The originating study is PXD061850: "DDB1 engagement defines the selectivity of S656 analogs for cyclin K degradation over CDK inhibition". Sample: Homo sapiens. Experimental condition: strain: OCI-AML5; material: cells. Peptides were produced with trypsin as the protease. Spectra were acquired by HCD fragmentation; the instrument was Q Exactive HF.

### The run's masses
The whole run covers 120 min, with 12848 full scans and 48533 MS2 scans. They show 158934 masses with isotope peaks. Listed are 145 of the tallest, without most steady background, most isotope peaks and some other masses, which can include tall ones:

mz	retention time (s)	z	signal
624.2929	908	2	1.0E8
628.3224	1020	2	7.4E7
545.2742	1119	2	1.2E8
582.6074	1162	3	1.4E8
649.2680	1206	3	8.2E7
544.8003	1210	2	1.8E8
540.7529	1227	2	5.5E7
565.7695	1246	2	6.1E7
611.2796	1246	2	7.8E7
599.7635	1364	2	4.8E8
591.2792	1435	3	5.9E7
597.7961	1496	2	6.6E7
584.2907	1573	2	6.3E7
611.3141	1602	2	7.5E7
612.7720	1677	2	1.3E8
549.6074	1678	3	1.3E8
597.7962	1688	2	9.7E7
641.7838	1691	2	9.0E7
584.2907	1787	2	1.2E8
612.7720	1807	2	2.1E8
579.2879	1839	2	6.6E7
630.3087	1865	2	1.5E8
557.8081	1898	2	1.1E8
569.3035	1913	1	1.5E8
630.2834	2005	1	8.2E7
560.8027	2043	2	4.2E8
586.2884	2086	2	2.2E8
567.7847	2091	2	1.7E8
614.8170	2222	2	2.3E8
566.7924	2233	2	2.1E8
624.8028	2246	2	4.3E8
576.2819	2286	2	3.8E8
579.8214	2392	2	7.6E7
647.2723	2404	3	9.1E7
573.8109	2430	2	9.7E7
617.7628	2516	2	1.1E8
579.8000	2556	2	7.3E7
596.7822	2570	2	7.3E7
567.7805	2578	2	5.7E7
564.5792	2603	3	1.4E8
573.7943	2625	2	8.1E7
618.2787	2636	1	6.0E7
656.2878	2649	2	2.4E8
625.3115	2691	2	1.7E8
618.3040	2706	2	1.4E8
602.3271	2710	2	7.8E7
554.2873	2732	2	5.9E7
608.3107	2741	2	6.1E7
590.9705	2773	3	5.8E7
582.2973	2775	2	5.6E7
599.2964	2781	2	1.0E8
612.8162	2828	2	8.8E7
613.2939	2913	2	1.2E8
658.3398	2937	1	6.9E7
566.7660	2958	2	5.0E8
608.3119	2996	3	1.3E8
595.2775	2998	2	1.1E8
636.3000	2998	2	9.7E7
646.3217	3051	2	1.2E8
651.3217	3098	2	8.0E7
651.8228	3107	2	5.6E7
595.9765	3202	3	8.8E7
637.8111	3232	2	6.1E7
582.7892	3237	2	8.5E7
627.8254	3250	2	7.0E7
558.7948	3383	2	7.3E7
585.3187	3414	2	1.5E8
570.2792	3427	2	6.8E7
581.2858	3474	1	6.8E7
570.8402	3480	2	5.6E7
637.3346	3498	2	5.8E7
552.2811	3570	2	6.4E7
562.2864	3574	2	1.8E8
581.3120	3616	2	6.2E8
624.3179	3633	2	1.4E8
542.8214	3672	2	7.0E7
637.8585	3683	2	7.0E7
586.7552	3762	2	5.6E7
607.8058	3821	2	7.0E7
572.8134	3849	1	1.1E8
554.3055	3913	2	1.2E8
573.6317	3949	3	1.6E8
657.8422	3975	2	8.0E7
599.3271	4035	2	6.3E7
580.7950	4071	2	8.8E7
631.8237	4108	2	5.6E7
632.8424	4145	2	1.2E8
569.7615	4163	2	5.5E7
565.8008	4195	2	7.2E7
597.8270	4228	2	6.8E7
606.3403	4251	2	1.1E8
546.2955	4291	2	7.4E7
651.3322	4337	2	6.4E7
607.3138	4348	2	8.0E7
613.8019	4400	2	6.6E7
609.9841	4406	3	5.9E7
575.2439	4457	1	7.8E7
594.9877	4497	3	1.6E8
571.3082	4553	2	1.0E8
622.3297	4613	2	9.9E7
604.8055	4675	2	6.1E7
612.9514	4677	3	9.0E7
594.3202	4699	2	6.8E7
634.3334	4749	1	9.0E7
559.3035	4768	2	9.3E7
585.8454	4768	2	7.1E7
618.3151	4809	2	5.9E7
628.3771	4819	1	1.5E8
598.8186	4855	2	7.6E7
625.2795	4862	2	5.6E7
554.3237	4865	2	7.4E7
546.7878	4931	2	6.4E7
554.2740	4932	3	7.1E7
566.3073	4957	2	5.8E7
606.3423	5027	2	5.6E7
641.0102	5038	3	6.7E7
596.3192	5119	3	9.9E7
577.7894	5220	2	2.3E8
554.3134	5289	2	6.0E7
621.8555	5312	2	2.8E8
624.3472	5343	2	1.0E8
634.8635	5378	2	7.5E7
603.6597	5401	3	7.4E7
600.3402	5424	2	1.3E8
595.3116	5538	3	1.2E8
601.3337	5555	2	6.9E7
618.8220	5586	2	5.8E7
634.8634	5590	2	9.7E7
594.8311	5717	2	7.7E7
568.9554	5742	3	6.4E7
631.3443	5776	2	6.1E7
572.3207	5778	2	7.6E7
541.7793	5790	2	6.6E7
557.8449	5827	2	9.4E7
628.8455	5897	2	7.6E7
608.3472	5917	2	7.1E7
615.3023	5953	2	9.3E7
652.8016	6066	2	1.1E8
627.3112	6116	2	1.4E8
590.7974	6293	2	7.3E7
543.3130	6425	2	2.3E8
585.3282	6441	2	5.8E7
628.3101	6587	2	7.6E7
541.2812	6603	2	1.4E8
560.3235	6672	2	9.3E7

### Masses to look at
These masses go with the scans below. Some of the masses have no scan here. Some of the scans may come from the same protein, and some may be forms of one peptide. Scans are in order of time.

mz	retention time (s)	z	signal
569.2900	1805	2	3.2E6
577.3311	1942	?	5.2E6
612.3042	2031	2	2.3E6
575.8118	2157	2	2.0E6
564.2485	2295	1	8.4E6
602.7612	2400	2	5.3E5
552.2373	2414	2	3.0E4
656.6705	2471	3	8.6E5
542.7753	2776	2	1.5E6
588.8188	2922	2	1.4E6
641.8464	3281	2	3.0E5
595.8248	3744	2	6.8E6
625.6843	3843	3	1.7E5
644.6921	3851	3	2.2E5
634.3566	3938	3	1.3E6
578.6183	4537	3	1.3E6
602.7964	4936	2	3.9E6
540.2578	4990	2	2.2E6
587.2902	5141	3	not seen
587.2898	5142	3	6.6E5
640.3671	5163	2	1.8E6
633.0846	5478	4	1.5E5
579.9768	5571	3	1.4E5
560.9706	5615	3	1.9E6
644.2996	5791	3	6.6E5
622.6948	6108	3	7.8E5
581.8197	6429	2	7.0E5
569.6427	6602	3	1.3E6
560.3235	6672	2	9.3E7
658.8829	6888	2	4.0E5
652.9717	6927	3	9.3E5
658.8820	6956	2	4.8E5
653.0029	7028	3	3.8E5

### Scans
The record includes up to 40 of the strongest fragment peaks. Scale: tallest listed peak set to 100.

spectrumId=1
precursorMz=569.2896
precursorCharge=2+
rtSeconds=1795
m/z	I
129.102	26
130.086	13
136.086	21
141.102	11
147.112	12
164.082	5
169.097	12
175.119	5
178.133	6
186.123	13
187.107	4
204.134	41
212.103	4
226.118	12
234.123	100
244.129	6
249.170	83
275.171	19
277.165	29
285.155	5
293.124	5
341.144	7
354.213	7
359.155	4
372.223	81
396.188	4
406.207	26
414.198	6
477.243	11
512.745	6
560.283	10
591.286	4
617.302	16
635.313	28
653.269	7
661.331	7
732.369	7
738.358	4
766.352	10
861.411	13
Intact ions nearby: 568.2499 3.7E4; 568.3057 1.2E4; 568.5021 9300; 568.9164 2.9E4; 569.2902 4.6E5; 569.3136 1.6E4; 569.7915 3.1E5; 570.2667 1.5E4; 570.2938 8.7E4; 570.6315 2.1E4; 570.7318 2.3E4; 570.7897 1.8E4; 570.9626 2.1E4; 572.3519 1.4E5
Fragment annotation: 147.11: y1 | 204.13: y2 | 275.17: y3 | 372.22: y4 | 560.28: y6 | 661.33: y7 | 732.37: y8 | 861.41: y9 | 277.17: b2 | 406.21: b3 | 477.24: b4 | 635.31: b6 | 766.35: b7 | 129.10: y1-H2O | 130.09: y1-NH3 | 186.12: y2-H2O | 187.11: y2-NH3 | 354.21: y4-H2O | 617.30: b6-H2O | 249.17: a2 | 738.36: a7 | 141.10: int. PA-CO | 169.10: int. PA | 226.12: int. PAG | 359.16: int. EATG
Leading candidate: (+26.02)-IHEATGMPAGK
Reliability: 0.90
Alternative assignments: -
From: Splicing factor 3A subunit 1 (SF3A1, Q15459)

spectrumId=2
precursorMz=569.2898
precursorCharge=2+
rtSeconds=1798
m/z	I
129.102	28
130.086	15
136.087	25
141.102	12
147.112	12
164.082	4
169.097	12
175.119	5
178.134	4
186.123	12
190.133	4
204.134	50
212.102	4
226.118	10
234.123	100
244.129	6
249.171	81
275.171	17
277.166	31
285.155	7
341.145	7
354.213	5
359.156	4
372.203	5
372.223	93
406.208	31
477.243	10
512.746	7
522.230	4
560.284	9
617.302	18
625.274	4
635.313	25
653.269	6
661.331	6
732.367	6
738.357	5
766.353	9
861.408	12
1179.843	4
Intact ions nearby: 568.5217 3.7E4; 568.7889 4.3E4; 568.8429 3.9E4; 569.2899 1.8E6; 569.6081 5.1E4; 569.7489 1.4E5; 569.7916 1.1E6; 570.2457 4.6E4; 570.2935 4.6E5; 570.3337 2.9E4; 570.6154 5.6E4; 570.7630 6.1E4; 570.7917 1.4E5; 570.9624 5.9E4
The same precursor as scan 1 and at about the same time. Shared peaks include that scan's y1, y2, y3, y4, y6, y7, y8 and y9.
Fragment annotation: 147.11: y1 | 204.13: y2 | 275.17: y3 | 372.22: y4 | 560.28: y6 | 661.33: y7 | 732.37: y8 | 861.41: y9 | 277.17: b2 | 406.21: b3 | 477.24: b4 | 635.31: b6 | 766.35: b7 | 129.10: y1-H2O | 130.09: y1-NH3 | 186.12: y2-H2O | 354.21: y4-H2O | 617.30: b6-H2O | 249.17: a2 | 738.36: a7 | 141.10: int. PA-CO | 169.10: int. PA | 226.12: int. PAG | 359.16: int. EATG
Leading candidate: (+26.02)-IHEATGMPAGK
Reliability: 0.90
Alternative assignments: -
From: Splicing factor 3A subunit 1 (SF3A1, Q15459)

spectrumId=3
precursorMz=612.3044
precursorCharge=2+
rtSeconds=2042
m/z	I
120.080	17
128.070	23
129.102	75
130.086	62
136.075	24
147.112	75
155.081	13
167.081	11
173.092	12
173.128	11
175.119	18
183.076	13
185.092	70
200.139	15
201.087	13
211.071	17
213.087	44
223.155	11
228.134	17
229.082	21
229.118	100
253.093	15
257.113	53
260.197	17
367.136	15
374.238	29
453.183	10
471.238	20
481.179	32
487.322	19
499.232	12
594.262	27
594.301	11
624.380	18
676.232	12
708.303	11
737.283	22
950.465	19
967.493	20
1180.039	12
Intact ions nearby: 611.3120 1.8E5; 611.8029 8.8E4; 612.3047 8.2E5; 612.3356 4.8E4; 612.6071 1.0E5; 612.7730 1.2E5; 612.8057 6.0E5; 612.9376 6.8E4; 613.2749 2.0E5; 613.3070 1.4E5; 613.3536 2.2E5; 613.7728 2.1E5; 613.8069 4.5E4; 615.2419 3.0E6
Fragment annotation: 147.11: y1 | 260.20: y2 | 374.24: y3 | 487.32: y4 | 624.38: y5 | 967.49: y8 | 128.07: b1 | 257.11: b2 | 737.28: b6 | 129.10: y1-H2O | 130.09: y1-NH3 | 950.47: y8-NH3 | 229.12: a2 | 200.14: int. IN-CO | 228.13: int. IN | 253.09: int. DH | 367.14: int. NDH | 481.18: int. NNDH
Leading candidate: (+26.02)-TENNDHINLK
Reliability: 0.90
Alternative assignments: -
From: Small ubiquitin-related modifier 2 (SUMO2, P61956)

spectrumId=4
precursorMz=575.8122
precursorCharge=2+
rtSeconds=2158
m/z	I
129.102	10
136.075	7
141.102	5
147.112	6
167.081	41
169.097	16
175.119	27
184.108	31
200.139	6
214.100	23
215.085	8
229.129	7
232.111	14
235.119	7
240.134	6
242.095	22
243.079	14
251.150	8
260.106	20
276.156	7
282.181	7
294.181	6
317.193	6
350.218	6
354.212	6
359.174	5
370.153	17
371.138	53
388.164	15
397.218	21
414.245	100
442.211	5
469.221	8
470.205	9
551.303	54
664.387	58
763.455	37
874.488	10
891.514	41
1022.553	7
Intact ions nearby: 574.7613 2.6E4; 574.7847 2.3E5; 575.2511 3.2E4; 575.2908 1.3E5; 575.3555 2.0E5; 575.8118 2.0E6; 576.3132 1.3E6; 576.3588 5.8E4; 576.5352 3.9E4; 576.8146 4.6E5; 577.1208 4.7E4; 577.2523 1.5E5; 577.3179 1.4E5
Fragment annotation: 175.12: y1 | 317.19: y3 | 414.25: y4 | 551.30: y5 | 276.16: y5++ | 664.39: y6 | 763.46: y7 | 891.51: y8 | 1022.55: y9 | 260.11: b2 | 388.16: b3 | 229.13: y2-NH3 | 397.22: y4-NH3 | 874.49: y8-NH3 | 242.10: b2-H2O | 243.08: b2-NH3 | 370.15: b3-H2O | 371.14: b3-NH3 | 469.22: b4-H2O | 470.21: b4-NH3 | 232.11: a2 | 141.10: int. PA-CO | 169.10: int. PA | 235.12: int. HP | 240.13: int. PAA | 251.15: int. LH | 350.22: int. VLH | 359.17: int. MQV
Leading candidate: QMQVLHPAAR
Reliability: 0.99
Alternative assignments: -
From: T-complex protein 1 subunit delta (CCT4, P50991)

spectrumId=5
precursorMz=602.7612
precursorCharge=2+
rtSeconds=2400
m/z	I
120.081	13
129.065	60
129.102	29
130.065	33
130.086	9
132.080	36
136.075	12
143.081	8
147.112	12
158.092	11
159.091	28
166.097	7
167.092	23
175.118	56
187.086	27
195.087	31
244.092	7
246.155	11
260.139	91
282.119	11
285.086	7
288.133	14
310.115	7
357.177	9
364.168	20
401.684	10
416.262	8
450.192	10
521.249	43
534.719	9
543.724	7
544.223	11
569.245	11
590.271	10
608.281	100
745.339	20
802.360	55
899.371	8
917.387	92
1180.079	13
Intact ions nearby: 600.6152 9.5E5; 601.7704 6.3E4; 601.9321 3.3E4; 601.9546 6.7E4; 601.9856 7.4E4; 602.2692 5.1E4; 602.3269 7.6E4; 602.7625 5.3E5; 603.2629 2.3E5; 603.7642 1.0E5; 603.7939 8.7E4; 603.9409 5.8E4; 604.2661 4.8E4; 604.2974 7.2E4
Fragment annotation: 175.12: y1 | 246.16: y2 | 521.25: y5 | 608.28: y6 | 745.34: y7 | 802.36: y8 | 401.68: y8++ | 917.39: y9 | 288.13: b2 | 158.09: y1-NH3 | 590.27: y6-H2O | 364.17: y7-H2O++ | 899.37: y9-H2O | 450.19: y9-H2O++ | 543.72: y10-NH3++ | 260.14: a2 | 167.09: int. GH-CO | 195.09: int. GH | 282.12: int. GHS | 310.12: int. DGH | 159.09: imm(W)
Leading candidate: TWDGHSGSMAR
Reliability: 0.99
Alternative assignments: -
From: Splicing factor 3A subunit 1 (SF3A1, Q15459)

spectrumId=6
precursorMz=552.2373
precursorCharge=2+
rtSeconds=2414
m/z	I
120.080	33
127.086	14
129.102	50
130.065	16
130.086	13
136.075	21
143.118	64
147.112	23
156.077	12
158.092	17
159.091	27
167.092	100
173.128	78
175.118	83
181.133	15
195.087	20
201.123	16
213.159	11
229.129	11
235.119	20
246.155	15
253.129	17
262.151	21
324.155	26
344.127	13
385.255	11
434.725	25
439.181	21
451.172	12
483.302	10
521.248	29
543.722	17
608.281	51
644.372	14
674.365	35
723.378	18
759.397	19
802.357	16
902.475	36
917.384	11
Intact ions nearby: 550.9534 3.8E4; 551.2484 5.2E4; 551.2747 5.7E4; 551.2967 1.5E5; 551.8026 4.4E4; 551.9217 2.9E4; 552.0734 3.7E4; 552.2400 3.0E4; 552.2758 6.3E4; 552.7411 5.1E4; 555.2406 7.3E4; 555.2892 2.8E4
Against scan 5, this peptide measures about 101.05 Da lighter. The peaks in common include scan 5's y1, y2, y5, y6, y8 and y9.
Fragment annotation: 175.12: y1 | 246.16: y2 | 521.25: y5 | 608.28: y6 | 802.36: y8 | 917.38: y9 | 158.09: y1-NH3 | 229.13: y2-NH3 | 543.72: prec-NH3++ | 159.09: imm(W)
Leading candidate: WDGHSGSMAR
Reliability: 0.99
Alternative assignments: -
From: Splicing factor 3A subunit 1 (SF3A1, Q15459)

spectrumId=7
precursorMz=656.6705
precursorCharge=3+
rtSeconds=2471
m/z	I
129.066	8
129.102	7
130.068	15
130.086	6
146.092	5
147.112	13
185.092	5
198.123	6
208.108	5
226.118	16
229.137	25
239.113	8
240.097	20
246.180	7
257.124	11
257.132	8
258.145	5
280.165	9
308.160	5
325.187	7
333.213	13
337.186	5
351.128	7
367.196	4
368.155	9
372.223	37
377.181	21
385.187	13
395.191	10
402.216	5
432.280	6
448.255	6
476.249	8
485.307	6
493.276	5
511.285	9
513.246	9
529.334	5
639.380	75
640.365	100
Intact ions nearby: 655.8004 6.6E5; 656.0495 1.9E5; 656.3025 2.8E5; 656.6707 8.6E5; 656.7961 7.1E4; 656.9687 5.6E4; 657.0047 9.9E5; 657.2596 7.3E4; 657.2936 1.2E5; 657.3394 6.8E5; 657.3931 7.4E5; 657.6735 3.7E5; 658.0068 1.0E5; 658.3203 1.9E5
Fragment annotation: 147.11: y1 | 372.22: y3 | 485.31: y4 | 257.13: b2 | 385.19: b3 | 513.25: b4 | 129.10: y1-H2O | 130.09: y1-NH3 | 258.15: y2-NH3 | 229.14: a2
Leading candidate: (+26.02)-VMQQQQQTTQQQLPQK
Reliability: 0.40
Alternative assignments: something else (0.60)
From: Splicing factor 3A subunit 1 (SF3A1, Q15459), if the peptide is right

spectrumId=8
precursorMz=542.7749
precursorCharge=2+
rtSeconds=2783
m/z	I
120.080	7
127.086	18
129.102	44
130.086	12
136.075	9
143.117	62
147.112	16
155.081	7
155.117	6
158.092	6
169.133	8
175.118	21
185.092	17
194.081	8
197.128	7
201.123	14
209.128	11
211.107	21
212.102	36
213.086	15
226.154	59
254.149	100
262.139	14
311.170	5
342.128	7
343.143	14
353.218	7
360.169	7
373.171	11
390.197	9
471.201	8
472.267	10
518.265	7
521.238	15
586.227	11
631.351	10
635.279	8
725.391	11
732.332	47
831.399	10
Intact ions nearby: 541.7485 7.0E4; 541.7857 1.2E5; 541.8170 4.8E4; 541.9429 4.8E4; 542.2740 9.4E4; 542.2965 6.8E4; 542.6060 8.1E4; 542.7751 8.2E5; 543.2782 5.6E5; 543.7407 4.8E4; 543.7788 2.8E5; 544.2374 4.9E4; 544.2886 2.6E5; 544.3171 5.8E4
Fragment annotation: 147.11: y1 | 262.14: y2 | 390.20: y3 | 521.24: y4 | 635.28: y5 | 732.33: y6 | 831.40: y7 | 254.15: b2 | 353.22: b3 | 129.10: y1-H2O | 130.09: y1-NH3 | 373.17: y3-NH3 | 226.15: a2 | 169.13: int. VP-CO | 197.13: int. VP | 212.10: int. PN | 311.17: int. VPN | 343.14: int. PNM | 471.20: int. PNMQ | 586.23: int. PNMQD
Leading candidate: (+26.02)-VQVPNMQDK
Reliability: 0.90
Alternative assignments: -
From: Splicing factor 3A subunit 1 (SF3A1, Q15459)

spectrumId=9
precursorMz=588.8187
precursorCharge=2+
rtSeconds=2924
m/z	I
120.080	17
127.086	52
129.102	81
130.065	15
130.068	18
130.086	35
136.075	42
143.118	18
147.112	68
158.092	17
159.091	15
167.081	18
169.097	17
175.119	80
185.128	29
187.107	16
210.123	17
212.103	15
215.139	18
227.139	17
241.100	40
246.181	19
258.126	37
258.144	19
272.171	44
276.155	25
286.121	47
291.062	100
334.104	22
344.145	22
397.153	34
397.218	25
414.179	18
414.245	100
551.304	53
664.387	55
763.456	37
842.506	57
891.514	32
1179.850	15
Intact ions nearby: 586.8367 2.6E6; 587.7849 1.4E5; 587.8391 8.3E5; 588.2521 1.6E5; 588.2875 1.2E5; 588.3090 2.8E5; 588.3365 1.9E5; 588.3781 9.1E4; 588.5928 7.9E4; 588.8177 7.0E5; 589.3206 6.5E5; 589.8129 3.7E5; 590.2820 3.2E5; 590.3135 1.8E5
Against scan 4, the neutral mass is about 26.01 Da heavier. Shared peaks include scan 4's y1, y4, y5, y5++, y6, y7 and y8. Shifted by that mass: scan 4's b2 to 286.12, b3 to 414.18.
Fragment annotation: 175.12: y1 | 414.25: y4 | 551.30: y5 | 276.16: y5++ | 664.39: y6 | 763.46: y7 | 891.51: y8 | 286.12: b2 | 414.18: b3 | 158.09: y1-NH3 | 397.22: y4-NH3 | 397.15: b3-NH3 | 127.09: a1 | 258.13: a2 | 169.10: int. PA
Leading candidate: (+26.02)-QMQVLHPAAR
Reliability: 0.85
Alternative assignments: something else (0.15)
From: T-complex protein 1 subunit delta (CCT4, P50991)

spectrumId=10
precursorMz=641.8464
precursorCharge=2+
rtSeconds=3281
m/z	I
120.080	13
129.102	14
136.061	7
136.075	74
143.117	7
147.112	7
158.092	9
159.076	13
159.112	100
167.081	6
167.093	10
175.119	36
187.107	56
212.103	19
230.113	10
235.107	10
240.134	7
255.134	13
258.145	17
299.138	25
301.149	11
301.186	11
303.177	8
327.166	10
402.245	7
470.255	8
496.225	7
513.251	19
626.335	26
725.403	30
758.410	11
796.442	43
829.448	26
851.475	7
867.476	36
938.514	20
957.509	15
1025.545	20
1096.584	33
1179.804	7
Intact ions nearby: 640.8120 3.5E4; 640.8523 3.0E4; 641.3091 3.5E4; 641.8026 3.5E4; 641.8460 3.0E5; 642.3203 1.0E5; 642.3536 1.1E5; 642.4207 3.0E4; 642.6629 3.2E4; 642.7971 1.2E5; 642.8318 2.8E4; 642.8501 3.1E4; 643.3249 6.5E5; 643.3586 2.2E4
Fragment annotation: 175.12: y1 | 513.25: y4 | 626.34: y5 | 725.40: y6 | 796.44: y7 | 867.48: y8 | 938.51: y9 | 1025.55: y10 | 1096.58: y11 | 187.11: b2 | 258.15: b3 | 158.09: y1-NH3 | 496.23: y4-NH3 | 240.13: b3-H2O | 327.17: b4-H2O | 159.11: a2 | 159.08: int. AS | 212.10: int. ASA-H2O | 230.11: int. ASA | 301.15: int. ASAA
Leading candidate: SVASAAAVLSHNR
Reliability: 0.99
Alternative assignments: -
From: Dolichyl-diphosphooligosaccharide--protein glycosyltransferase subunit 2 (RPN2, P04844)

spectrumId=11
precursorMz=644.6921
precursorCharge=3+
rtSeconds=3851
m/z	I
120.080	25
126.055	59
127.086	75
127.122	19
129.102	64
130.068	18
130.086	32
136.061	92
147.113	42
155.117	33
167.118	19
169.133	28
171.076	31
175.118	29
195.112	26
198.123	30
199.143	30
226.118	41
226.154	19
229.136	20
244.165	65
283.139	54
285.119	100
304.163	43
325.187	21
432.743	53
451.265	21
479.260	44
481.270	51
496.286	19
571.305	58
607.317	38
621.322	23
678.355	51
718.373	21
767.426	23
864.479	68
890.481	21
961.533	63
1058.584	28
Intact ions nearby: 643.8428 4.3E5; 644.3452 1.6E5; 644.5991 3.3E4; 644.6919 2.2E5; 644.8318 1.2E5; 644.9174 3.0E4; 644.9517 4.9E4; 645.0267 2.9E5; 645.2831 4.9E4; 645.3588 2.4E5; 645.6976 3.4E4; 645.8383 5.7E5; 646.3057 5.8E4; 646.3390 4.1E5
Fragment annotation: 147.11: y1 | 244.17: y2 | 571.31: y5 | 767.43: y7 | 864.48: y8 | 432.74: y8++ | 961.53: y9 | 481.27: y9++ | 1058.58: y10 | 226.12: b2 | 283.14: b3 | 479.26: b5 | 607.32: b6 | 678.36: b7 | 129.10: y1-H2O | 130.09: y1-NH3 | 226.15: y2-H2O | 127.09: a1 | 198.12: a2 | 451.27: a5 | 167.12: int. PP-CO | 195.11: int. PP | 325.19: int. PVQ | 621.32: int. PPVPTE
Leading candidate: (+57.02)-PAGPVQAVPPPPPVPTEPK
Reliability: 0.75
Alternative assignments: something else (0.25)
From: Splicing factor 3A subunit 1 (SF3A1, Q15459), if the peptide is right

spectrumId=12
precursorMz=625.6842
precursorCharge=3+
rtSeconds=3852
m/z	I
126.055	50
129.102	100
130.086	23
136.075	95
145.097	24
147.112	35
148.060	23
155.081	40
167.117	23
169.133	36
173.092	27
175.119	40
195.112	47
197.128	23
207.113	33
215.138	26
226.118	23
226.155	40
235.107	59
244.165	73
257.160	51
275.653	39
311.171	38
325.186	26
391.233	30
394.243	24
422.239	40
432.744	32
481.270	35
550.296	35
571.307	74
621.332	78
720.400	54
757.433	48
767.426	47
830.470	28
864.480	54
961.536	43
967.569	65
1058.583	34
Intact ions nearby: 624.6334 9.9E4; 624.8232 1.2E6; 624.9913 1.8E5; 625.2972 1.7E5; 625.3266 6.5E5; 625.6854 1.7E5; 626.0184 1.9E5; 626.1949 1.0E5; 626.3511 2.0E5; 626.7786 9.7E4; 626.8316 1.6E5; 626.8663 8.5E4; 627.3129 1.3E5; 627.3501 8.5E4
Fragment annotation: 147.11: y1 | 244.17: y2 | 571.31: y5 | 767.43: y7 | 864.48: y8 | 432.74: y8++ | 961.54: y9 | 481.27: y9++ | 1058.58: y10 | 226.12: b3 | 422.24: b5 | 550.30: b6 | 621.33: b7 | 720.40: b8 | 129.10: y1-H2O | 130.09: y1-NH3 | 226.16: y2-H2O | 394.24: a5 | 325.19: int. PVQ | 391.23: int. VPPP
Leading candidate: PAGPVQAVPPPPPVPTEPK
Reliability: 0.99
Alternative assignments: -
From: Splicing factor 3A subunit 1 (SF3A1, Q15459)

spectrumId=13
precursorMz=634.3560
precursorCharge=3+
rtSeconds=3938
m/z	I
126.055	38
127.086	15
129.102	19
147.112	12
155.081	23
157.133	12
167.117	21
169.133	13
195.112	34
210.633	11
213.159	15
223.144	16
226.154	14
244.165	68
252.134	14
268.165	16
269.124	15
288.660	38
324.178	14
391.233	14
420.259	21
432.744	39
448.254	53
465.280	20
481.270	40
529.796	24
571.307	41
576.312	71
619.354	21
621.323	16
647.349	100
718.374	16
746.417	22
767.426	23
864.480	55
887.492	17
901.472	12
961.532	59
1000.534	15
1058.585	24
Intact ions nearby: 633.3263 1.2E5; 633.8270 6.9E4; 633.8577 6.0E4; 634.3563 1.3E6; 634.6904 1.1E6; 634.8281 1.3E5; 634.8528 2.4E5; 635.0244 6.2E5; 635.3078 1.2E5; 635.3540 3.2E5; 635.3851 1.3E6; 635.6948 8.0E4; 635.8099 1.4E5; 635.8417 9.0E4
Relative to scan 12, this peptide measures about 26.02 Da heavier. Recurring here: scan 12's y2, y5, y7, y8, y8++, y9, y9++ and y10. Moved by the same mass: that scan's b3 to 252.13, b5 to 448.25, b6 to 576.31, b7 to 647.35, b8 to 746.42.
Fragment annotation: 147.11: y1 | 244.17: y2 | 571.31: y5 | 767.43: y7 | 864.48: y8 | 432.74: y8++ | 961.53: y9 | 481.27: y9++ | 1058.59: y10 | 529.80: y10++ | 195.11: b2 | 252.13: b3 | 448.25: b5 | 576.31: b6 | 647.35: b7 | 746.42: b8 | 129.10: y1-H2O | 226.15: y2-H2O | 167.12: a2 | 420.26: a5 | 619.35: a7 | 127.09: int. GP-CO | 155.08: int. GP | 268.17: int. AVP | 391.23: int. VPPP | 621.32: int. PPVPTE
Leading candidate: (+26.02)-PAGPVQAVPPPPPVPTEPK
Reliability: 0.85
Alternative assignments: something else (0.15)
From: Splicing factor 3A subunit 1 (SF3A1, Q15459)

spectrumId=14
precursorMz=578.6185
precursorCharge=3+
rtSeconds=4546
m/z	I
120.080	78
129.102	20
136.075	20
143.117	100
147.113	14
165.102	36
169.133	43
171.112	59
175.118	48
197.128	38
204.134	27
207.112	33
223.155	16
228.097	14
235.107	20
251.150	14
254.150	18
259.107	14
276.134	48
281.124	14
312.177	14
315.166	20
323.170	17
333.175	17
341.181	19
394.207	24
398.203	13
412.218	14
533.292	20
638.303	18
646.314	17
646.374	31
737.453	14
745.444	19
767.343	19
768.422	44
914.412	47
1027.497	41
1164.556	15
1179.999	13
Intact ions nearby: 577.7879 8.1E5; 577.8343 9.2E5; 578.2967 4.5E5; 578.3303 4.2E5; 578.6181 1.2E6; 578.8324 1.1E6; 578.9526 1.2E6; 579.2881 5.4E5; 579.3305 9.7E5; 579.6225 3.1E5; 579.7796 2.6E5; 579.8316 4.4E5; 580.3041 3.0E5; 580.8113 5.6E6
Fragment annotation: 175.12: y1 | 312.18: y2 | 638.30: y4 | 767.34: y5 | 914.41: y6 | 1027.50: y7 | 1164.56: y8 | 171.11: b2 | 143.12: a2 | 223.16: int. HL-CO | 251.15: int. HL | 120.08: imm(F) | 136.08: imm(Y)
Leading candidate: VAVDGQHLFEYYHR
Reliability: 0.99
Alternative assignments: -
From: Galectin-9 (LGALS9, O00182)

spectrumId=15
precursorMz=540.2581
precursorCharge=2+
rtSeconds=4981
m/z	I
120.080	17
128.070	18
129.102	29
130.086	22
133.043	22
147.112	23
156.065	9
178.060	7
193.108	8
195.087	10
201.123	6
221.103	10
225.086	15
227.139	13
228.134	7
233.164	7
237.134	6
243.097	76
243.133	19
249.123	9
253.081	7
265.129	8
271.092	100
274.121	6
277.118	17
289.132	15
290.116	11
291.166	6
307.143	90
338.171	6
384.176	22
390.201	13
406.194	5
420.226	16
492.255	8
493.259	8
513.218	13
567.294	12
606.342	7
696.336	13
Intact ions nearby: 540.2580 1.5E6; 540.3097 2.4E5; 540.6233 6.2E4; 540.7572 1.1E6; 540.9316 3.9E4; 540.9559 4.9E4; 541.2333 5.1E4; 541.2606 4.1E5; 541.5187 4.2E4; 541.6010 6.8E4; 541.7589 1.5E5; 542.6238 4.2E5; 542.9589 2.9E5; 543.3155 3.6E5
Fragment annotation: 147.11: y1 | 307.14: y2 | 420.23: y3 | 567.29: y4 | 696.34: y5 | 156.07: b1 | 271.09: b2 | 384.18: b3 | 513.22: b4 | 129.10: y1-H2O | 130.09: y1-NH3 | 289.13: y2-H2O | 290.12: y2-NH3 | 253.08: b2-H2O | 128.07: a1 | 243.10: a2 | 243.13: int. IE | 249.12: int. EF-CO | 274.12: int. IC(+57.02) | 277.12: int. EF | 390.20: int. IEF | 120.08: imm(F) | 133.04: imm(C(cam))
Leading candidate: (+26.02)-EDIEFIC(+57.02)K
Reliability: 0.90
Alternative assignments: -
From: T-complex protein 1 subunit delta (CCT4, P50991)

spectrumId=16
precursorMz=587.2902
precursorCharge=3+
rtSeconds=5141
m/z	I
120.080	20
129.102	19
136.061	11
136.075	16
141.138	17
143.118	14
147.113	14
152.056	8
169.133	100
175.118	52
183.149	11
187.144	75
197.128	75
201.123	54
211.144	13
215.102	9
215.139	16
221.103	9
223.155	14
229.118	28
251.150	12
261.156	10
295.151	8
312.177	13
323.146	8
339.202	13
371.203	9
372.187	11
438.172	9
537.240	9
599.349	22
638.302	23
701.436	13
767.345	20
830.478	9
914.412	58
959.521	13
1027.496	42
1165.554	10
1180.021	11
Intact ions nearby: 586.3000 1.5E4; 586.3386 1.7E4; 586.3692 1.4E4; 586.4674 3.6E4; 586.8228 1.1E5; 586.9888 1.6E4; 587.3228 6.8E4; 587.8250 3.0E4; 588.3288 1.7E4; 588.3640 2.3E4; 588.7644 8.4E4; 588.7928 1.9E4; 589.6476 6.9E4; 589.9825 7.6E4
Against scan 14, the neutral mass is about 26.02 Da heavier. The peaks in common include that scan's y1, y2, y4, y5, y6 and y7. Shifted by that mass: scan 14's b2 to 197.13.
Fragment annotation: 175.12: y1 | 312.18: y2 | 638.30: y4 | 767.35: y5 | 914.41: y6 | 1027.50: y7 | 197.13: b2 | 295.15: y2-NH3 | 169.13: a2 | 215.10: int. VD | 223.16: int. HL-CO | 251.15: int. HL | 323.15: int. GQH | 438.17: int. DGQH | 120.08: imm(F) | 136.08: imm(Y)
Leading candidate: (+26.02)-VAVDGQHLFEYYHR
Reliability: 0.85
Alternative assignments: something else (0.15)
From: Galectin-9 (LGALS9, O00182)

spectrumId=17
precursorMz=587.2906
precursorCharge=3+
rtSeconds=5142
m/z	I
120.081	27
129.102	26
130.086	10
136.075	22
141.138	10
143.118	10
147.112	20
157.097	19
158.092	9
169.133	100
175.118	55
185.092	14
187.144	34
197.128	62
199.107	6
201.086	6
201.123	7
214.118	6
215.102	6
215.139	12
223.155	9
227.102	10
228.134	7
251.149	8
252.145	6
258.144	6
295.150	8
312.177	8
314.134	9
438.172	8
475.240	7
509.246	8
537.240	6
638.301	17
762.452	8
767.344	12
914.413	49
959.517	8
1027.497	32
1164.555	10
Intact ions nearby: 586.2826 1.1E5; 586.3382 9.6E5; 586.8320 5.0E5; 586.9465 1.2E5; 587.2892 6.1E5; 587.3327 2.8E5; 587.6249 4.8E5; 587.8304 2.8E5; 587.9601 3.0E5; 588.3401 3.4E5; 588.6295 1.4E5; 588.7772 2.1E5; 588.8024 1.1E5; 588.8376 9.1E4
The same precursor as scan 16 and at about the same time. The peaks in common include scan 16's b2, y1, y2, y4, y5, y6 and y7.
Fragment annotation: 175.12: y1 | 312.18: y2 | 475.24: y3 | 638.30: y4 | 767.34: y5 | 914.41: y6 | 1027.50: y7 | 1164.56: y8 | 197.13: b2 | 158.09: y1-NH3 | 295.15: y2-NH3 | 169.13: a2 | 215.10: int. VD | 223.16: int. HL-CO | 251.15: int. HL | 438.17: int. DGQH | 120.08: imm(F) | 136.08: imm(Y)
Leading candidate: (+26.02)-VAVDGQHLFEYYHR
Reliability: 0.85
Alternative assignments: something else (0.15)
From: Galectin-9 (LGALS9, O00182)

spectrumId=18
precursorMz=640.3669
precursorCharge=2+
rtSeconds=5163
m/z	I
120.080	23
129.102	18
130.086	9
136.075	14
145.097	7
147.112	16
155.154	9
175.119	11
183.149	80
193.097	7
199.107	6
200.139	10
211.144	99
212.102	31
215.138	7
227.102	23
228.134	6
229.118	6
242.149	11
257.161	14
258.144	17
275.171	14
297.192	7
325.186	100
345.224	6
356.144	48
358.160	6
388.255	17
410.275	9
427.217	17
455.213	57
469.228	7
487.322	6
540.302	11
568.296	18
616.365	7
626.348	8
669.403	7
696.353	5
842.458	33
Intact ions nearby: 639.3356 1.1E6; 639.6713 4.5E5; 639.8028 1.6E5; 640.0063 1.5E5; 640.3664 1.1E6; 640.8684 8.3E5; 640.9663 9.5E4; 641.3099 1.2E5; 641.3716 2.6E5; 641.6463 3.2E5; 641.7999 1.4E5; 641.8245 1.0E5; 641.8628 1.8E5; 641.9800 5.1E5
Fragment annotation: 147.11: y1 | 275.17: y2 | 388.26: y3 | 487.32: y4 | 616.37: y5 | 842.46: y7 | 211.14: b2 | 325.19: b3 | 129.10: y1-H2O | 130.09: y1-NH3 | 257.16: y2-H2O | 258.14: y2-NH3 | 183.15: a2 | 297.19: a3 | 199.11: int. PE-CO | 200.14: int. NL-CO | 227.10: int. PE | 228.13: int. NL | 229.12: int. EV | 242.15: int. IQ | 356.14: int. PEE | 358.16: int. EEV | 455.21: int. PEEV | 469.23: int. LPEE | 568.30: int. PEEVI | 696.35: int. PEEVIQ
Leading candidate: (+26.02)-LANLPEEVIQK
Reliability: 0.85
Alternative assignments: something else (0.15)
From: DNA mismatch repair protein Msh6 (MSH6, P52701)

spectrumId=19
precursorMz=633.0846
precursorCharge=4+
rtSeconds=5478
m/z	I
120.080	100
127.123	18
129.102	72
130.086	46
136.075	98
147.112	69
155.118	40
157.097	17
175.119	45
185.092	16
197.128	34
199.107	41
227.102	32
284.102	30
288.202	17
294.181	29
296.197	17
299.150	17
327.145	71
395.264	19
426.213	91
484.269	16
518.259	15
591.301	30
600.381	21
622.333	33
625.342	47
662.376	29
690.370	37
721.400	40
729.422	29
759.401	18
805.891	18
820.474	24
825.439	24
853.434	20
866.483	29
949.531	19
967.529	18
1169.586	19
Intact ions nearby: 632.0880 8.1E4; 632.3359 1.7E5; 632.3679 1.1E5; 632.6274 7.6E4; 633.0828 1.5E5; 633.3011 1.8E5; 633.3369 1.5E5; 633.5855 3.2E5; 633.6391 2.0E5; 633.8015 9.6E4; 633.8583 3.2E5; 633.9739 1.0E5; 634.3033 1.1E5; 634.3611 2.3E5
Fragment annotation: 175.12: y1 | 288.20: y2 | 600.38: y5 | 729.42: y6 | 866.48: y7 | 967.53: y8 | 484.27: y8++ | 1169.59: y10 | 805.89: y15++ | 327.15: b2 | 426.21: b3 | 622.33: b5 | 721.40: b6 | 820.47: b7 | 299.15: a2 | 197.13: int. VP | 199.11: int. PE-CO | 227.10: int. PE | 296.20: int. VPV | 395.26: int. VPVV | 136.08: imm(Y)
Leading candidate: (+26.02)-YHVPVVVVPEGSASDTHEQAILR
Reliability: 0.85
Alternative assignments: something else (0.15)
From: Dolichyl-diphosphooligosaccharide--protein glycosyltransferase subunit 2 (RPN2, P04844)

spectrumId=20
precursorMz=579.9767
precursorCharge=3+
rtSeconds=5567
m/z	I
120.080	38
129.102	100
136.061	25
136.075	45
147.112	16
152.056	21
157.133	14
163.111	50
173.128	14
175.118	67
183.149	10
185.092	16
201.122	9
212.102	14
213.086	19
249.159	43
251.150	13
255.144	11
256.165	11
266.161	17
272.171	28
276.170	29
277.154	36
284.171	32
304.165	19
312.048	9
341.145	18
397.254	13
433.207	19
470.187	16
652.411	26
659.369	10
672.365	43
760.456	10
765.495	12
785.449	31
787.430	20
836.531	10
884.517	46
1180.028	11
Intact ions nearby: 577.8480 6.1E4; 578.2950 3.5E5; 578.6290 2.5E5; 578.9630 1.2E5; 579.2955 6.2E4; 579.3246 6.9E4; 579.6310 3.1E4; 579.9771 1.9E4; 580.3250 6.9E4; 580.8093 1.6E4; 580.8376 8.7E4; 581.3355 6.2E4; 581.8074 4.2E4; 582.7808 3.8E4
Fragment annotation: 147.11: y1 | 284.17: y2 | 397.25: y3 | 652.41: y6 | 765.50: y7 | 836.53: y8 | 304.17: b2 | 433.21: b3 | 266.16: y2-H2O | 129.10: a1 | 276.17: a2 | 256.17: int. GVV | 341.15: int. EPN | 470.19: int. EPNE | 120.08: imm(F)
Leading candidate: (+57.02)-VFEPNEEALGVVLHK
Reliability: 0.70
Alternative assignments: something else (0.30)
From: Mitochondrial import inner membrane translocase subunit TIM44 (TIMM44, O43615), if the peptide is right

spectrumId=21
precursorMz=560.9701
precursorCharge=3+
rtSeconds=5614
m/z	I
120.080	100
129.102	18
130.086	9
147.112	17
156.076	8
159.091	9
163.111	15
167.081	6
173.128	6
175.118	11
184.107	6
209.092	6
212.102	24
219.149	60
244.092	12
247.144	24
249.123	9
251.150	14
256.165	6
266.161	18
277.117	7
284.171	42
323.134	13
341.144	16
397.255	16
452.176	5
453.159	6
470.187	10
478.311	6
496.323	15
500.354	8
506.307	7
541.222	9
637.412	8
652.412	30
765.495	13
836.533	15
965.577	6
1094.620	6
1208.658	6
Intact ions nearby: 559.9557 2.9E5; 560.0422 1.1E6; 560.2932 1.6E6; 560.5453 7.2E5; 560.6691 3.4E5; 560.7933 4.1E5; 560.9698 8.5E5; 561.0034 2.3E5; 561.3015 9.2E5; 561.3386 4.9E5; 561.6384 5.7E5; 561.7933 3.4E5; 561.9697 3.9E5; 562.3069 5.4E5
Fragment annotation: 147.11: y1 | 284.17: y2 | 397.26: y3 | 496.32: y4 | 652.41: y6 | 765.50: y7 | 836.53: y8 | 965.58: y9 | 1094.62: y10 | 1208.66: y11 | 247.14: b2 | 129.10: y1-H2O | 130.09: y1-NH3 | 266.16: y2-H2O | 478.31: y4-H2O | 219.15: a2 | 184.11: int. PN-CO | 212.10: int. PN | 244.09: int. NE | 249.12: int. FE-CO | 251.15: int. LH | 256.17: int. GVV | 277.12: int. FE | 323.13: int. EPN-H2O | 341.14: int. EPN | 470.19: int. EPNE | 541.22: int. PNEEA | 120.08: imm(F)
Leading candidate: VFEPNEEALGVVLHK
Reliability: 0.99
Alternative assignments: -
From: Mitochondrial import inner membrane translocase subunit TIM44 (TIMM44, O43615)

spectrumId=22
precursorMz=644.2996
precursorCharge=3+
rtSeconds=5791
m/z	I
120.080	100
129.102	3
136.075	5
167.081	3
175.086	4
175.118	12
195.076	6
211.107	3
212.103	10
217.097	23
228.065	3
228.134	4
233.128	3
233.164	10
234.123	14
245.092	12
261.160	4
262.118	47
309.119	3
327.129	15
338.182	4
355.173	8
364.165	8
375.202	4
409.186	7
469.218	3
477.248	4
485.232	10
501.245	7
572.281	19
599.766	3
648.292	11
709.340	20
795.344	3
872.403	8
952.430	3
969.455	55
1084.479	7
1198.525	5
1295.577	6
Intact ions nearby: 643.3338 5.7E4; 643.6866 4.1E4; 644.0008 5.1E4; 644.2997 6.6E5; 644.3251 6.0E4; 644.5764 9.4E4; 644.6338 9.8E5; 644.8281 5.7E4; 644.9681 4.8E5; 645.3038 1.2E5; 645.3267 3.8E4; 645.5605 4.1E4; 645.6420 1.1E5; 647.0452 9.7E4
Fragment annotation: 175.12: y1 | 338.18: y2 | 501.25: y3 | 572.28: y4 | 709.34: y5 | 355.17: y5++ | 872.40: y6 | 969.46: y7 | 485.23: y7++ | 1084.48: y8 | 1198.53: y9 | 599.77: y9++ | 1295.58: y10 | 648.29: y10++ | 262.12: b2 | 409.19: b3 | 952.43: y7-NH3 | 245.09: b2-NH3 | 234.12: a2 | 212.10: int. NP | 228.13: int. LN | 233.16: int. FL-CO | 261.16: int. FL | 327.13: int. PND | 375.20: int. NFL | 469.22: int. PYHA | 795.34: int. PYHAYY | 120.08: imm(F) | 136.08: imm(Y)
Leading candidate: FNFLNPNDPYHAYYR
Reliability: 0.99
Alternative assignments: -
From: Splicing factor 3A subunit 1 (SF3A1, Q15459)

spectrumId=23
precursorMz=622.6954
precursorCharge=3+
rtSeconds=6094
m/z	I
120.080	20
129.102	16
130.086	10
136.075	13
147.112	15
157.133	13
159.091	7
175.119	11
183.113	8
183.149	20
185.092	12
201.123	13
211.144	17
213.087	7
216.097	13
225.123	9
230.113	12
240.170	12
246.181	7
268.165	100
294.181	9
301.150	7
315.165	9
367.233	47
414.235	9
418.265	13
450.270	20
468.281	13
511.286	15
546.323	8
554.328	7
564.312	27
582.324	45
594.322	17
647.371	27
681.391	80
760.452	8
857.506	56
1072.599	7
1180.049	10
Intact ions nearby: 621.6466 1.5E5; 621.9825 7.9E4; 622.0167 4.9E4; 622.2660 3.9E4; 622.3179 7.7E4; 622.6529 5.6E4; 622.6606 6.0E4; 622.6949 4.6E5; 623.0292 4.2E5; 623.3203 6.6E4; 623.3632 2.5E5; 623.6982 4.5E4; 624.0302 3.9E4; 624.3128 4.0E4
Fragment annotation: 147.11: y1 | 246.18: y2 | 418.27: y4 | 546.32: y5 | 647.37: y6 | 760.45: y7 | 857.51: y8 | 1072.60: y10 | 268.17: b2 | 367.23: b3 | 468.28: b4 | 582.32: b5 | 681.39: b6 | 129.10: y1-H2O | 130.09: y1-NH3 | 201.12: y4-NH3++ | 450.27: b4-H2O | 564.31: b5-H2O | 240.17: a2 | 554.33: a5 | 183.15: int. PL-CO | 211.14: int. PL | 216.10: int. TN | 230.11: int. TQ | 301.15: int. TQA | 315.17: int. VTN | 414.24: int. VTNV | 511.29: int. PLTQA
Leading candidate: (+26.02)-LQVTNVLSQPLTQATVK
Reliability: 0.90
Alternative assignments: -
From: Dolichyl-diphosphooligosaccharide--protein glycosyltransferase subunit 2 (RPN2, P04844)

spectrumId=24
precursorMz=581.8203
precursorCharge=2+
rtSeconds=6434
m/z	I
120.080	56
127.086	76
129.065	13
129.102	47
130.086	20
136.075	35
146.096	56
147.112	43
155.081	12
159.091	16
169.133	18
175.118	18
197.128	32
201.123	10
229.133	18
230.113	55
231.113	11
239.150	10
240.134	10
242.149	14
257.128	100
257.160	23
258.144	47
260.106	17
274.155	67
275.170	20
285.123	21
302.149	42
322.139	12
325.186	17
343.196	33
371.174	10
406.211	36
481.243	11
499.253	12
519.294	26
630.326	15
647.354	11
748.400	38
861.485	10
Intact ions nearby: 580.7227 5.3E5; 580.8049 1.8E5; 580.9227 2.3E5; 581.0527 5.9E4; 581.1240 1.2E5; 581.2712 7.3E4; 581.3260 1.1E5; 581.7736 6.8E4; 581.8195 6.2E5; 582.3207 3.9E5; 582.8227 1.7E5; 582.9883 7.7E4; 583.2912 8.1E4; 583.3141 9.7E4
Fragment annotation: 147.11: y1 | 275.17: y2 | 406.21: y3 | 519.29: y4 | 647.35: y5 | 748.40: y6 | 861.49: y7 | 155.08: b1 | 302.15: b2 | 129.10: y1-H2O | 130.09: y1-NH3 | 257.16: y2-H2O | 258.14: y2-NH3 | 630.33: y5-NH3 | 285.12: b2-NH3 | 499.25: b4-NH3 | 127.09: a1 | 274.16: a2 | 230.11: int. TQ | 242.15: int. QL | 260.11: int. MQ | 325.19: int. LTQ-H2O | 343.20: int. LTQ | 120.08: imm(F)
Leading candidate: (+26.02)-QFLTQLMQK
Reliability: 0.85
Alternative assignments: something else (0.15)
From: Splicing factor 3A subunit 1 (SF3A1, Q15459)

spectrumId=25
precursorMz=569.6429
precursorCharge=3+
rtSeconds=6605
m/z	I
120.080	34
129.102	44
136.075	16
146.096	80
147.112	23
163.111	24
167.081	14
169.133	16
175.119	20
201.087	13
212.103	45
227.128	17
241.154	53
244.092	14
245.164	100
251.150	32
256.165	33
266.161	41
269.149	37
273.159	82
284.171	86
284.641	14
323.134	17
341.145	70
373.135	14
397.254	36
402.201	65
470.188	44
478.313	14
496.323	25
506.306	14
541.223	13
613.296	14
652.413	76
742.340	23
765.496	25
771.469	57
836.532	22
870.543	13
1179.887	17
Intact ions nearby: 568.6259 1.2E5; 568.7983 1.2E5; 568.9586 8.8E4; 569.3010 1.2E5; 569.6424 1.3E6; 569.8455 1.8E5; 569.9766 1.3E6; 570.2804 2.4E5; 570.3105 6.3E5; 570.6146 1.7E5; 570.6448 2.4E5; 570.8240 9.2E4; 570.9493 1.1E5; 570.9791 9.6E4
Against scan 21, this peptide measures about 26.02 Da heavier. Shared peaks include scan 21's y1, y2, y3, y4, y6, y7 and y8. Moved by the same mass: scan 21's b2 to 273.16.
Fragment annotation: 147.11: y1 | 284.17: y2 | 397.25: y3 | 496.32: y4 | 652.41: y6 | 765.50: y7 | 836.53: y8 | 273.16: b2 | 402.20: b3 | 613.30: b5 | 742.34: b6 | 129.10: y1-H2O | 266.16: y2-H2O | 478.31: y4-H2O | 245.16: a2 | 201.09: int. EA | 212.10: int. PN | 244.09: int. NE | 251.15: int. LH | 256.17: int. GVV | 323.13: int. EPN-H2O | 341.15: int. EPN | 373.14: int. NEE | 470.19: int. EPNE | 541.22: int. PNEEA | 120.08: imm(F)
Leading candidate: (+26.02)-VFEPNEEALGVVLHK
Reliability: 0.90
Alternative assignments: -
From: Mitochondrial import inner membrane translocase subunit TIM44 (TIMM44, O43615)

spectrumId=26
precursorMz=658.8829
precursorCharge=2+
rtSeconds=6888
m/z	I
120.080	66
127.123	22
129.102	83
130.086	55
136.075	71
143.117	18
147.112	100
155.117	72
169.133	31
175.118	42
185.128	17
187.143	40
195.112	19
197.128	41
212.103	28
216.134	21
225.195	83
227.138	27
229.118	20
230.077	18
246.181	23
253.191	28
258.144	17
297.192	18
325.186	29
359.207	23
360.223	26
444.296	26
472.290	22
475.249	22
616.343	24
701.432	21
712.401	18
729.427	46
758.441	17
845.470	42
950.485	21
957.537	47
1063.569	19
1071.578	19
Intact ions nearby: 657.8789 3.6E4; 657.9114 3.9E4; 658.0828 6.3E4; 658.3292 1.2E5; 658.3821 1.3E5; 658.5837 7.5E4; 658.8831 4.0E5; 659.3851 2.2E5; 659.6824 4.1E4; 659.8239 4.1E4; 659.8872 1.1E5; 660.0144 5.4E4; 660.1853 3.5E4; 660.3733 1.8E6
Fragment annotation: 147.11: y1 | 246.18: y2 | 360.22: y3 | 475.25: y4 | 758.44: y7 | 845.47: y8 | 155.12: b1 | 359.21: b3 | 472.29: b4 | 616.34: b6 | 729.43: b7 | 957.54: b9 | 1071.58: b10 | 129.10: y1-H2O | 130.09: y1-NH3 | 195.11: b2-NH3 | 712.40: b7-NH3 | 127.12: a1 | 444.30: a4 | 701.43: a7 | 229.12: int. LD | 230.08: int. DN | 258.14: int. LSG | 120.08: imm(F)
Leading candidate: (+26.02)-KGFLSGLLDNVK
Reliability: 0.80
Alternative assignments: something else (0.20)
From: Mitochondrial import inner membrane translocase subunit TIM44 (TIMM44, O43615), if the peptide is right

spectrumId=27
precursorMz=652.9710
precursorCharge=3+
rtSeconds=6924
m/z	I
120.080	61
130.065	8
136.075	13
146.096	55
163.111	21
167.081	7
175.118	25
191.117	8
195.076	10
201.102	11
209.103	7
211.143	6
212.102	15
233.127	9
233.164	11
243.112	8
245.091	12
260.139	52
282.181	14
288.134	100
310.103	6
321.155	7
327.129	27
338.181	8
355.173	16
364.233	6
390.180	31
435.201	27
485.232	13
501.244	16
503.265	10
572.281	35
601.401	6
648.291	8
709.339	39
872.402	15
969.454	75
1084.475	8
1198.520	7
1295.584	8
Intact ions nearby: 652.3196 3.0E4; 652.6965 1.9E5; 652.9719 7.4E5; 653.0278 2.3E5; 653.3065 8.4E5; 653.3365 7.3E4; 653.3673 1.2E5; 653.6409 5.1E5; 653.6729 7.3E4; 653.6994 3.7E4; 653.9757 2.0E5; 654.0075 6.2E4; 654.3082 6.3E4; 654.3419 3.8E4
Relative to scan 22, the neutral mass is about 26.01 Da heavier. The peaks in common include that scan's y5++, y6, y7, y7++, y8, y9, y10 and y10++. Moved by the same mass: scan 22's b2 to 288.13, b3 to 435.20.
Fragment annotation: 175.12: y1 | 338.18: y2 | 501.24: y3 | 572.28: y4 | 709.34: y5 | 355.17: y5++ | 872.40: y6 | 969.45: y7 | 485.23: y7++ | 1084.48: y8 | 1198.52: y9 | 1295.58: y10 | 648.29: y10++ | 288.13: b2 | 435.20: b3 | 321.16: y2-NH3 | 146.10: a1 | 260.14: a2 | 209.10: int. HA | 212.10: int. NP | 327.13: int. PND | 120.08: imm(F) | 136.08: imm(Y)
Leading candidate: (+26.02)-FNFLNPNDPYHAYYR
Reliability: 0.85
Alternative assignments: something else (0.15)
From: Splicing factor 3A subunit 1 (SF3A1, Q15459)

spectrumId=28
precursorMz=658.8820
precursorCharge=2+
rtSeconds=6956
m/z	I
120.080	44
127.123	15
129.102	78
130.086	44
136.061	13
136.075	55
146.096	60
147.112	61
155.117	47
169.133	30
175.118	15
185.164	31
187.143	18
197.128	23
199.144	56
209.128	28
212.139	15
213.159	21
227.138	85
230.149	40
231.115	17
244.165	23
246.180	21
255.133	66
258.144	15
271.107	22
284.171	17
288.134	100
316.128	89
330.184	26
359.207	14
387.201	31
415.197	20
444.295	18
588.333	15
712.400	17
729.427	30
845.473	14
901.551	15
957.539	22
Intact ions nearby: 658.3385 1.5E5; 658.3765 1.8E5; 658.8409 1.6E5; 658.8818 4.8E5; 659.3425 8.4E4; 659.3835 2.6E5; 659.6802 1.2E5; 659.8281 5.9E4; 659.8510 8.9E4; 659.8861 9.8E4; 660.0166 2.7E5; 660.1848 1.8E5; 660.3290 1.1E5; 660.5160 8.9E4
Fragment annotation: 147.11: y1 | 246.18: y2 | 588.33: y5 | 845.47: y8 | 155.12: b1 | 212.14: b2 | 359.21: b3 | 729.43: b7 | 957.54: b9 | 129.10: y1-H2O | 130.09: y1-NH3 | 712.40: b7-NH3 | 127.12: a1 | 258.14: int. LSG | 120.08: imm(F)
Leading candidate: (+26.02)-KGFLSGLLDNVK
Reliability: 0.70
Alternative assignments: something else (0.30)
From: Mitochondrial import inner membrane translocase subunit TIM44 (TIMM44, O43615), if the peptide is right

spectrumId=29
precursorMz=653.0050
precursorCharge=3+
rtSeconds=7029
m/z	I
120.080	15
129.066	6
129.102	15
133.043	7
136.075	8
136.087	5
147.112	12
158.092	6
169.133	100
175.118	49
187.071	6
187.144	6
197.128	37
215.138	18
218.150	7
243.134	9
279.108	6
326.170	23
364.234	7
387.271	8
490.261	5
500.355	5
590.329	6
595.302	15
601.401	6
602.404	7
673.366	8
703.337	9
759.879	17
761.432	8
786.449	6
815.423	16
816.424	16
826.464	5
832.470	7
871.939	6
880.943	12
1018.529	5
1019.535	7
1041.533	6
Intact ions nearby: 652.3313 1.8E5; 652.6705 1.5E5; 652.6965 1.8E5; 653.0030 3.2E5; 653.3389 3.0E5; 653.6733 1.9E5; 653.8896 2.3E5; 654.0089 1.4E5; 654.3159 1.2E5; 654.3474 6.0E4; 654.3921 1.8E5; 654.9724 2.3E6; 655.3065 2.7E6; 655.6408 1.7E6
Fragment annotation: 175.12: y1 | 490.26: y4 | 815.42: y7 | 595.30: y10++ | 703.34: y12++ | 759.88: y13++ | 816.42: y14++ | 880.94: y15++ | 197.13: b2 | 326.17: b3 | 158.09: y1-NH3 | 1041.53: y9-NH3 | 871.94: y15-H2O++ | 169.13: a2 | 187.14: int. LT-CO | 215.14: int. LT | 243.13: int. IE
Leading candidate: (+26.02)-GIEILTDMSRPVELSDR
Reliability: 0.85
Alternative assignments: something else (0.15)
From: T-complex protein 1 subunit delta (CCT4, P50991)

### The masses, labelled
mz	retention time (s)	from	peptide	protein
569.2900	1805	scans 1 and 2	(+26.02)-IHEATGMPAGK	SF3A1
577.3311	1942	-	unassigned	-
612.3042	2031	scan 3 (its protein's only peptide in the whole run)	(+26.02)-TENNDHINLK	SUMO2 (rests on one peptide)
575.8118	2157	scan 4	QMQVLHPAAR	CCT4
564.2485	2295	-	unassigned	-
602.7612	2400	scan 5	TWDGHSGSMAR	SF3A1
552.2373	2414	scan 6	WDGHSGSMAR	SF3A1
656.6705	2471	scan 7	(+26.02)-VMQQQQQTTQQQLPQK (only a guess)	SF3A1, if the peptide is right
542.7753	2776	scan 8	(+26.02)-VQVPNMQDK	SF3A1
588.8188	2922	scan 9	(+26.02)-QMQVLHPAAR	CCT4
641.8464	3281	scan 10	SVASAAAVLSHNR	RPN2
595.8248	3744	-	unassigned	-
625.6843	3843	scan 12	PAGPVQAVPPPPPVPTEPK	SF3A1
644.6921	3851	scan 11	(+57.02)-PAGPVQAVPPPPPVPTEPK (uncertain)	SF3A1, if the peptide is right
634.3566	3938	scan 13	(+26.02)-PAGPVQAVPPPPPVPTEPK	SF3A1
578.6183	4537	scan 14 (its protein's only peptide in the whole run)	VAVDGQHLFEYYHR	LGALS9 (rests on one peptide)
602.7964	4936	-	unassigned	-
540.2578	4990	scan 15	(+26.02)-EDIEFIC(+57.02)K	CCT4
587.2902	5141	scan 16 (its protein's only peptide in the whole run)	(+26.02)-VAVDGQHLFEYYHR	LGALS9 (rests on one peptide)
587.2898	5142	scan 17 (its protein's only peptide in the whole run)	(+26.02)-VAVDGQHLFEYYHR	LGALS9 (rests on one peptide)
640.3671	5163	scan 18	(+26.02)-LANLPEEVIQK	MSH6
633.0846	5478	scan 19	(+26.02)-YHVPVVVVPEGSASDTHEQAILR	RPN2
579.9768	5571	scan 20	(+57.02)-VFEPNEEALGVVLHK (uncertain)	TIMM44, if the peptide is right
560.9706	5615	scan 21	VFEPNEEALGVVLHK	TIMM44
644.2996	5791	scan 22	FNFLNPNDPYHAYYR	SF3A1
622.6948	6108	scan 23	(+26.02)-LQVTNVLSQPLTQATVK	RPN2
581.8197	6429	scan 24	(+26.02)-QFLTQLMQK	SF3A1
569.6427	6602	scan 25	(+26.02)-VFEPNEEALGVVLHK	TIMM44
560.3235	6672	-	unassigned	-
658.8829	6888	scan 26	(+26.02)-KGFLSGLLDNVK (uncertain)	TIMM44, if the peptide is right
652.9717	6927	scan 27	(+26.02)-FNFLNPNDPYHAYYR	SF3A1
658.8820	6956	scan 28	(+26.02)-KGFLSGLLDNVK (uncertain)	TIMM44, if the peptide is right
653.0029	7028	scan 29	(+26.02)-GIEILTDMSRPVELSDR	CCT4

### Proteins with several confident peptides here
- Scans 1, 2, 5, 6, 8, 12, 13, 22, 24 and 27: 7 peptides of Splicing factor 3A subunit 1 (SF3A1, Q15459). These scans cover residues 2-20, 81-95, 180-188, 501-511, 709-717 and 744-754 of its 793 residues. Scans 7 and 11 may belong here too.
- Scans 4, 9, 15 and 29: 3 peptides of T-complex protein 1 subunit delta (CCT4, P50991). These scans cover residues 80-89, 144-160 and 331-338 of its 539 residues.
- Scans 10, 19 and 23: 3 peptides of Dolichyl-diphosphooligosaccharide--protein glycosyltransferase subunit 2 (RPN2, P04844). These scans cover residues 254-306 of its 631 residues.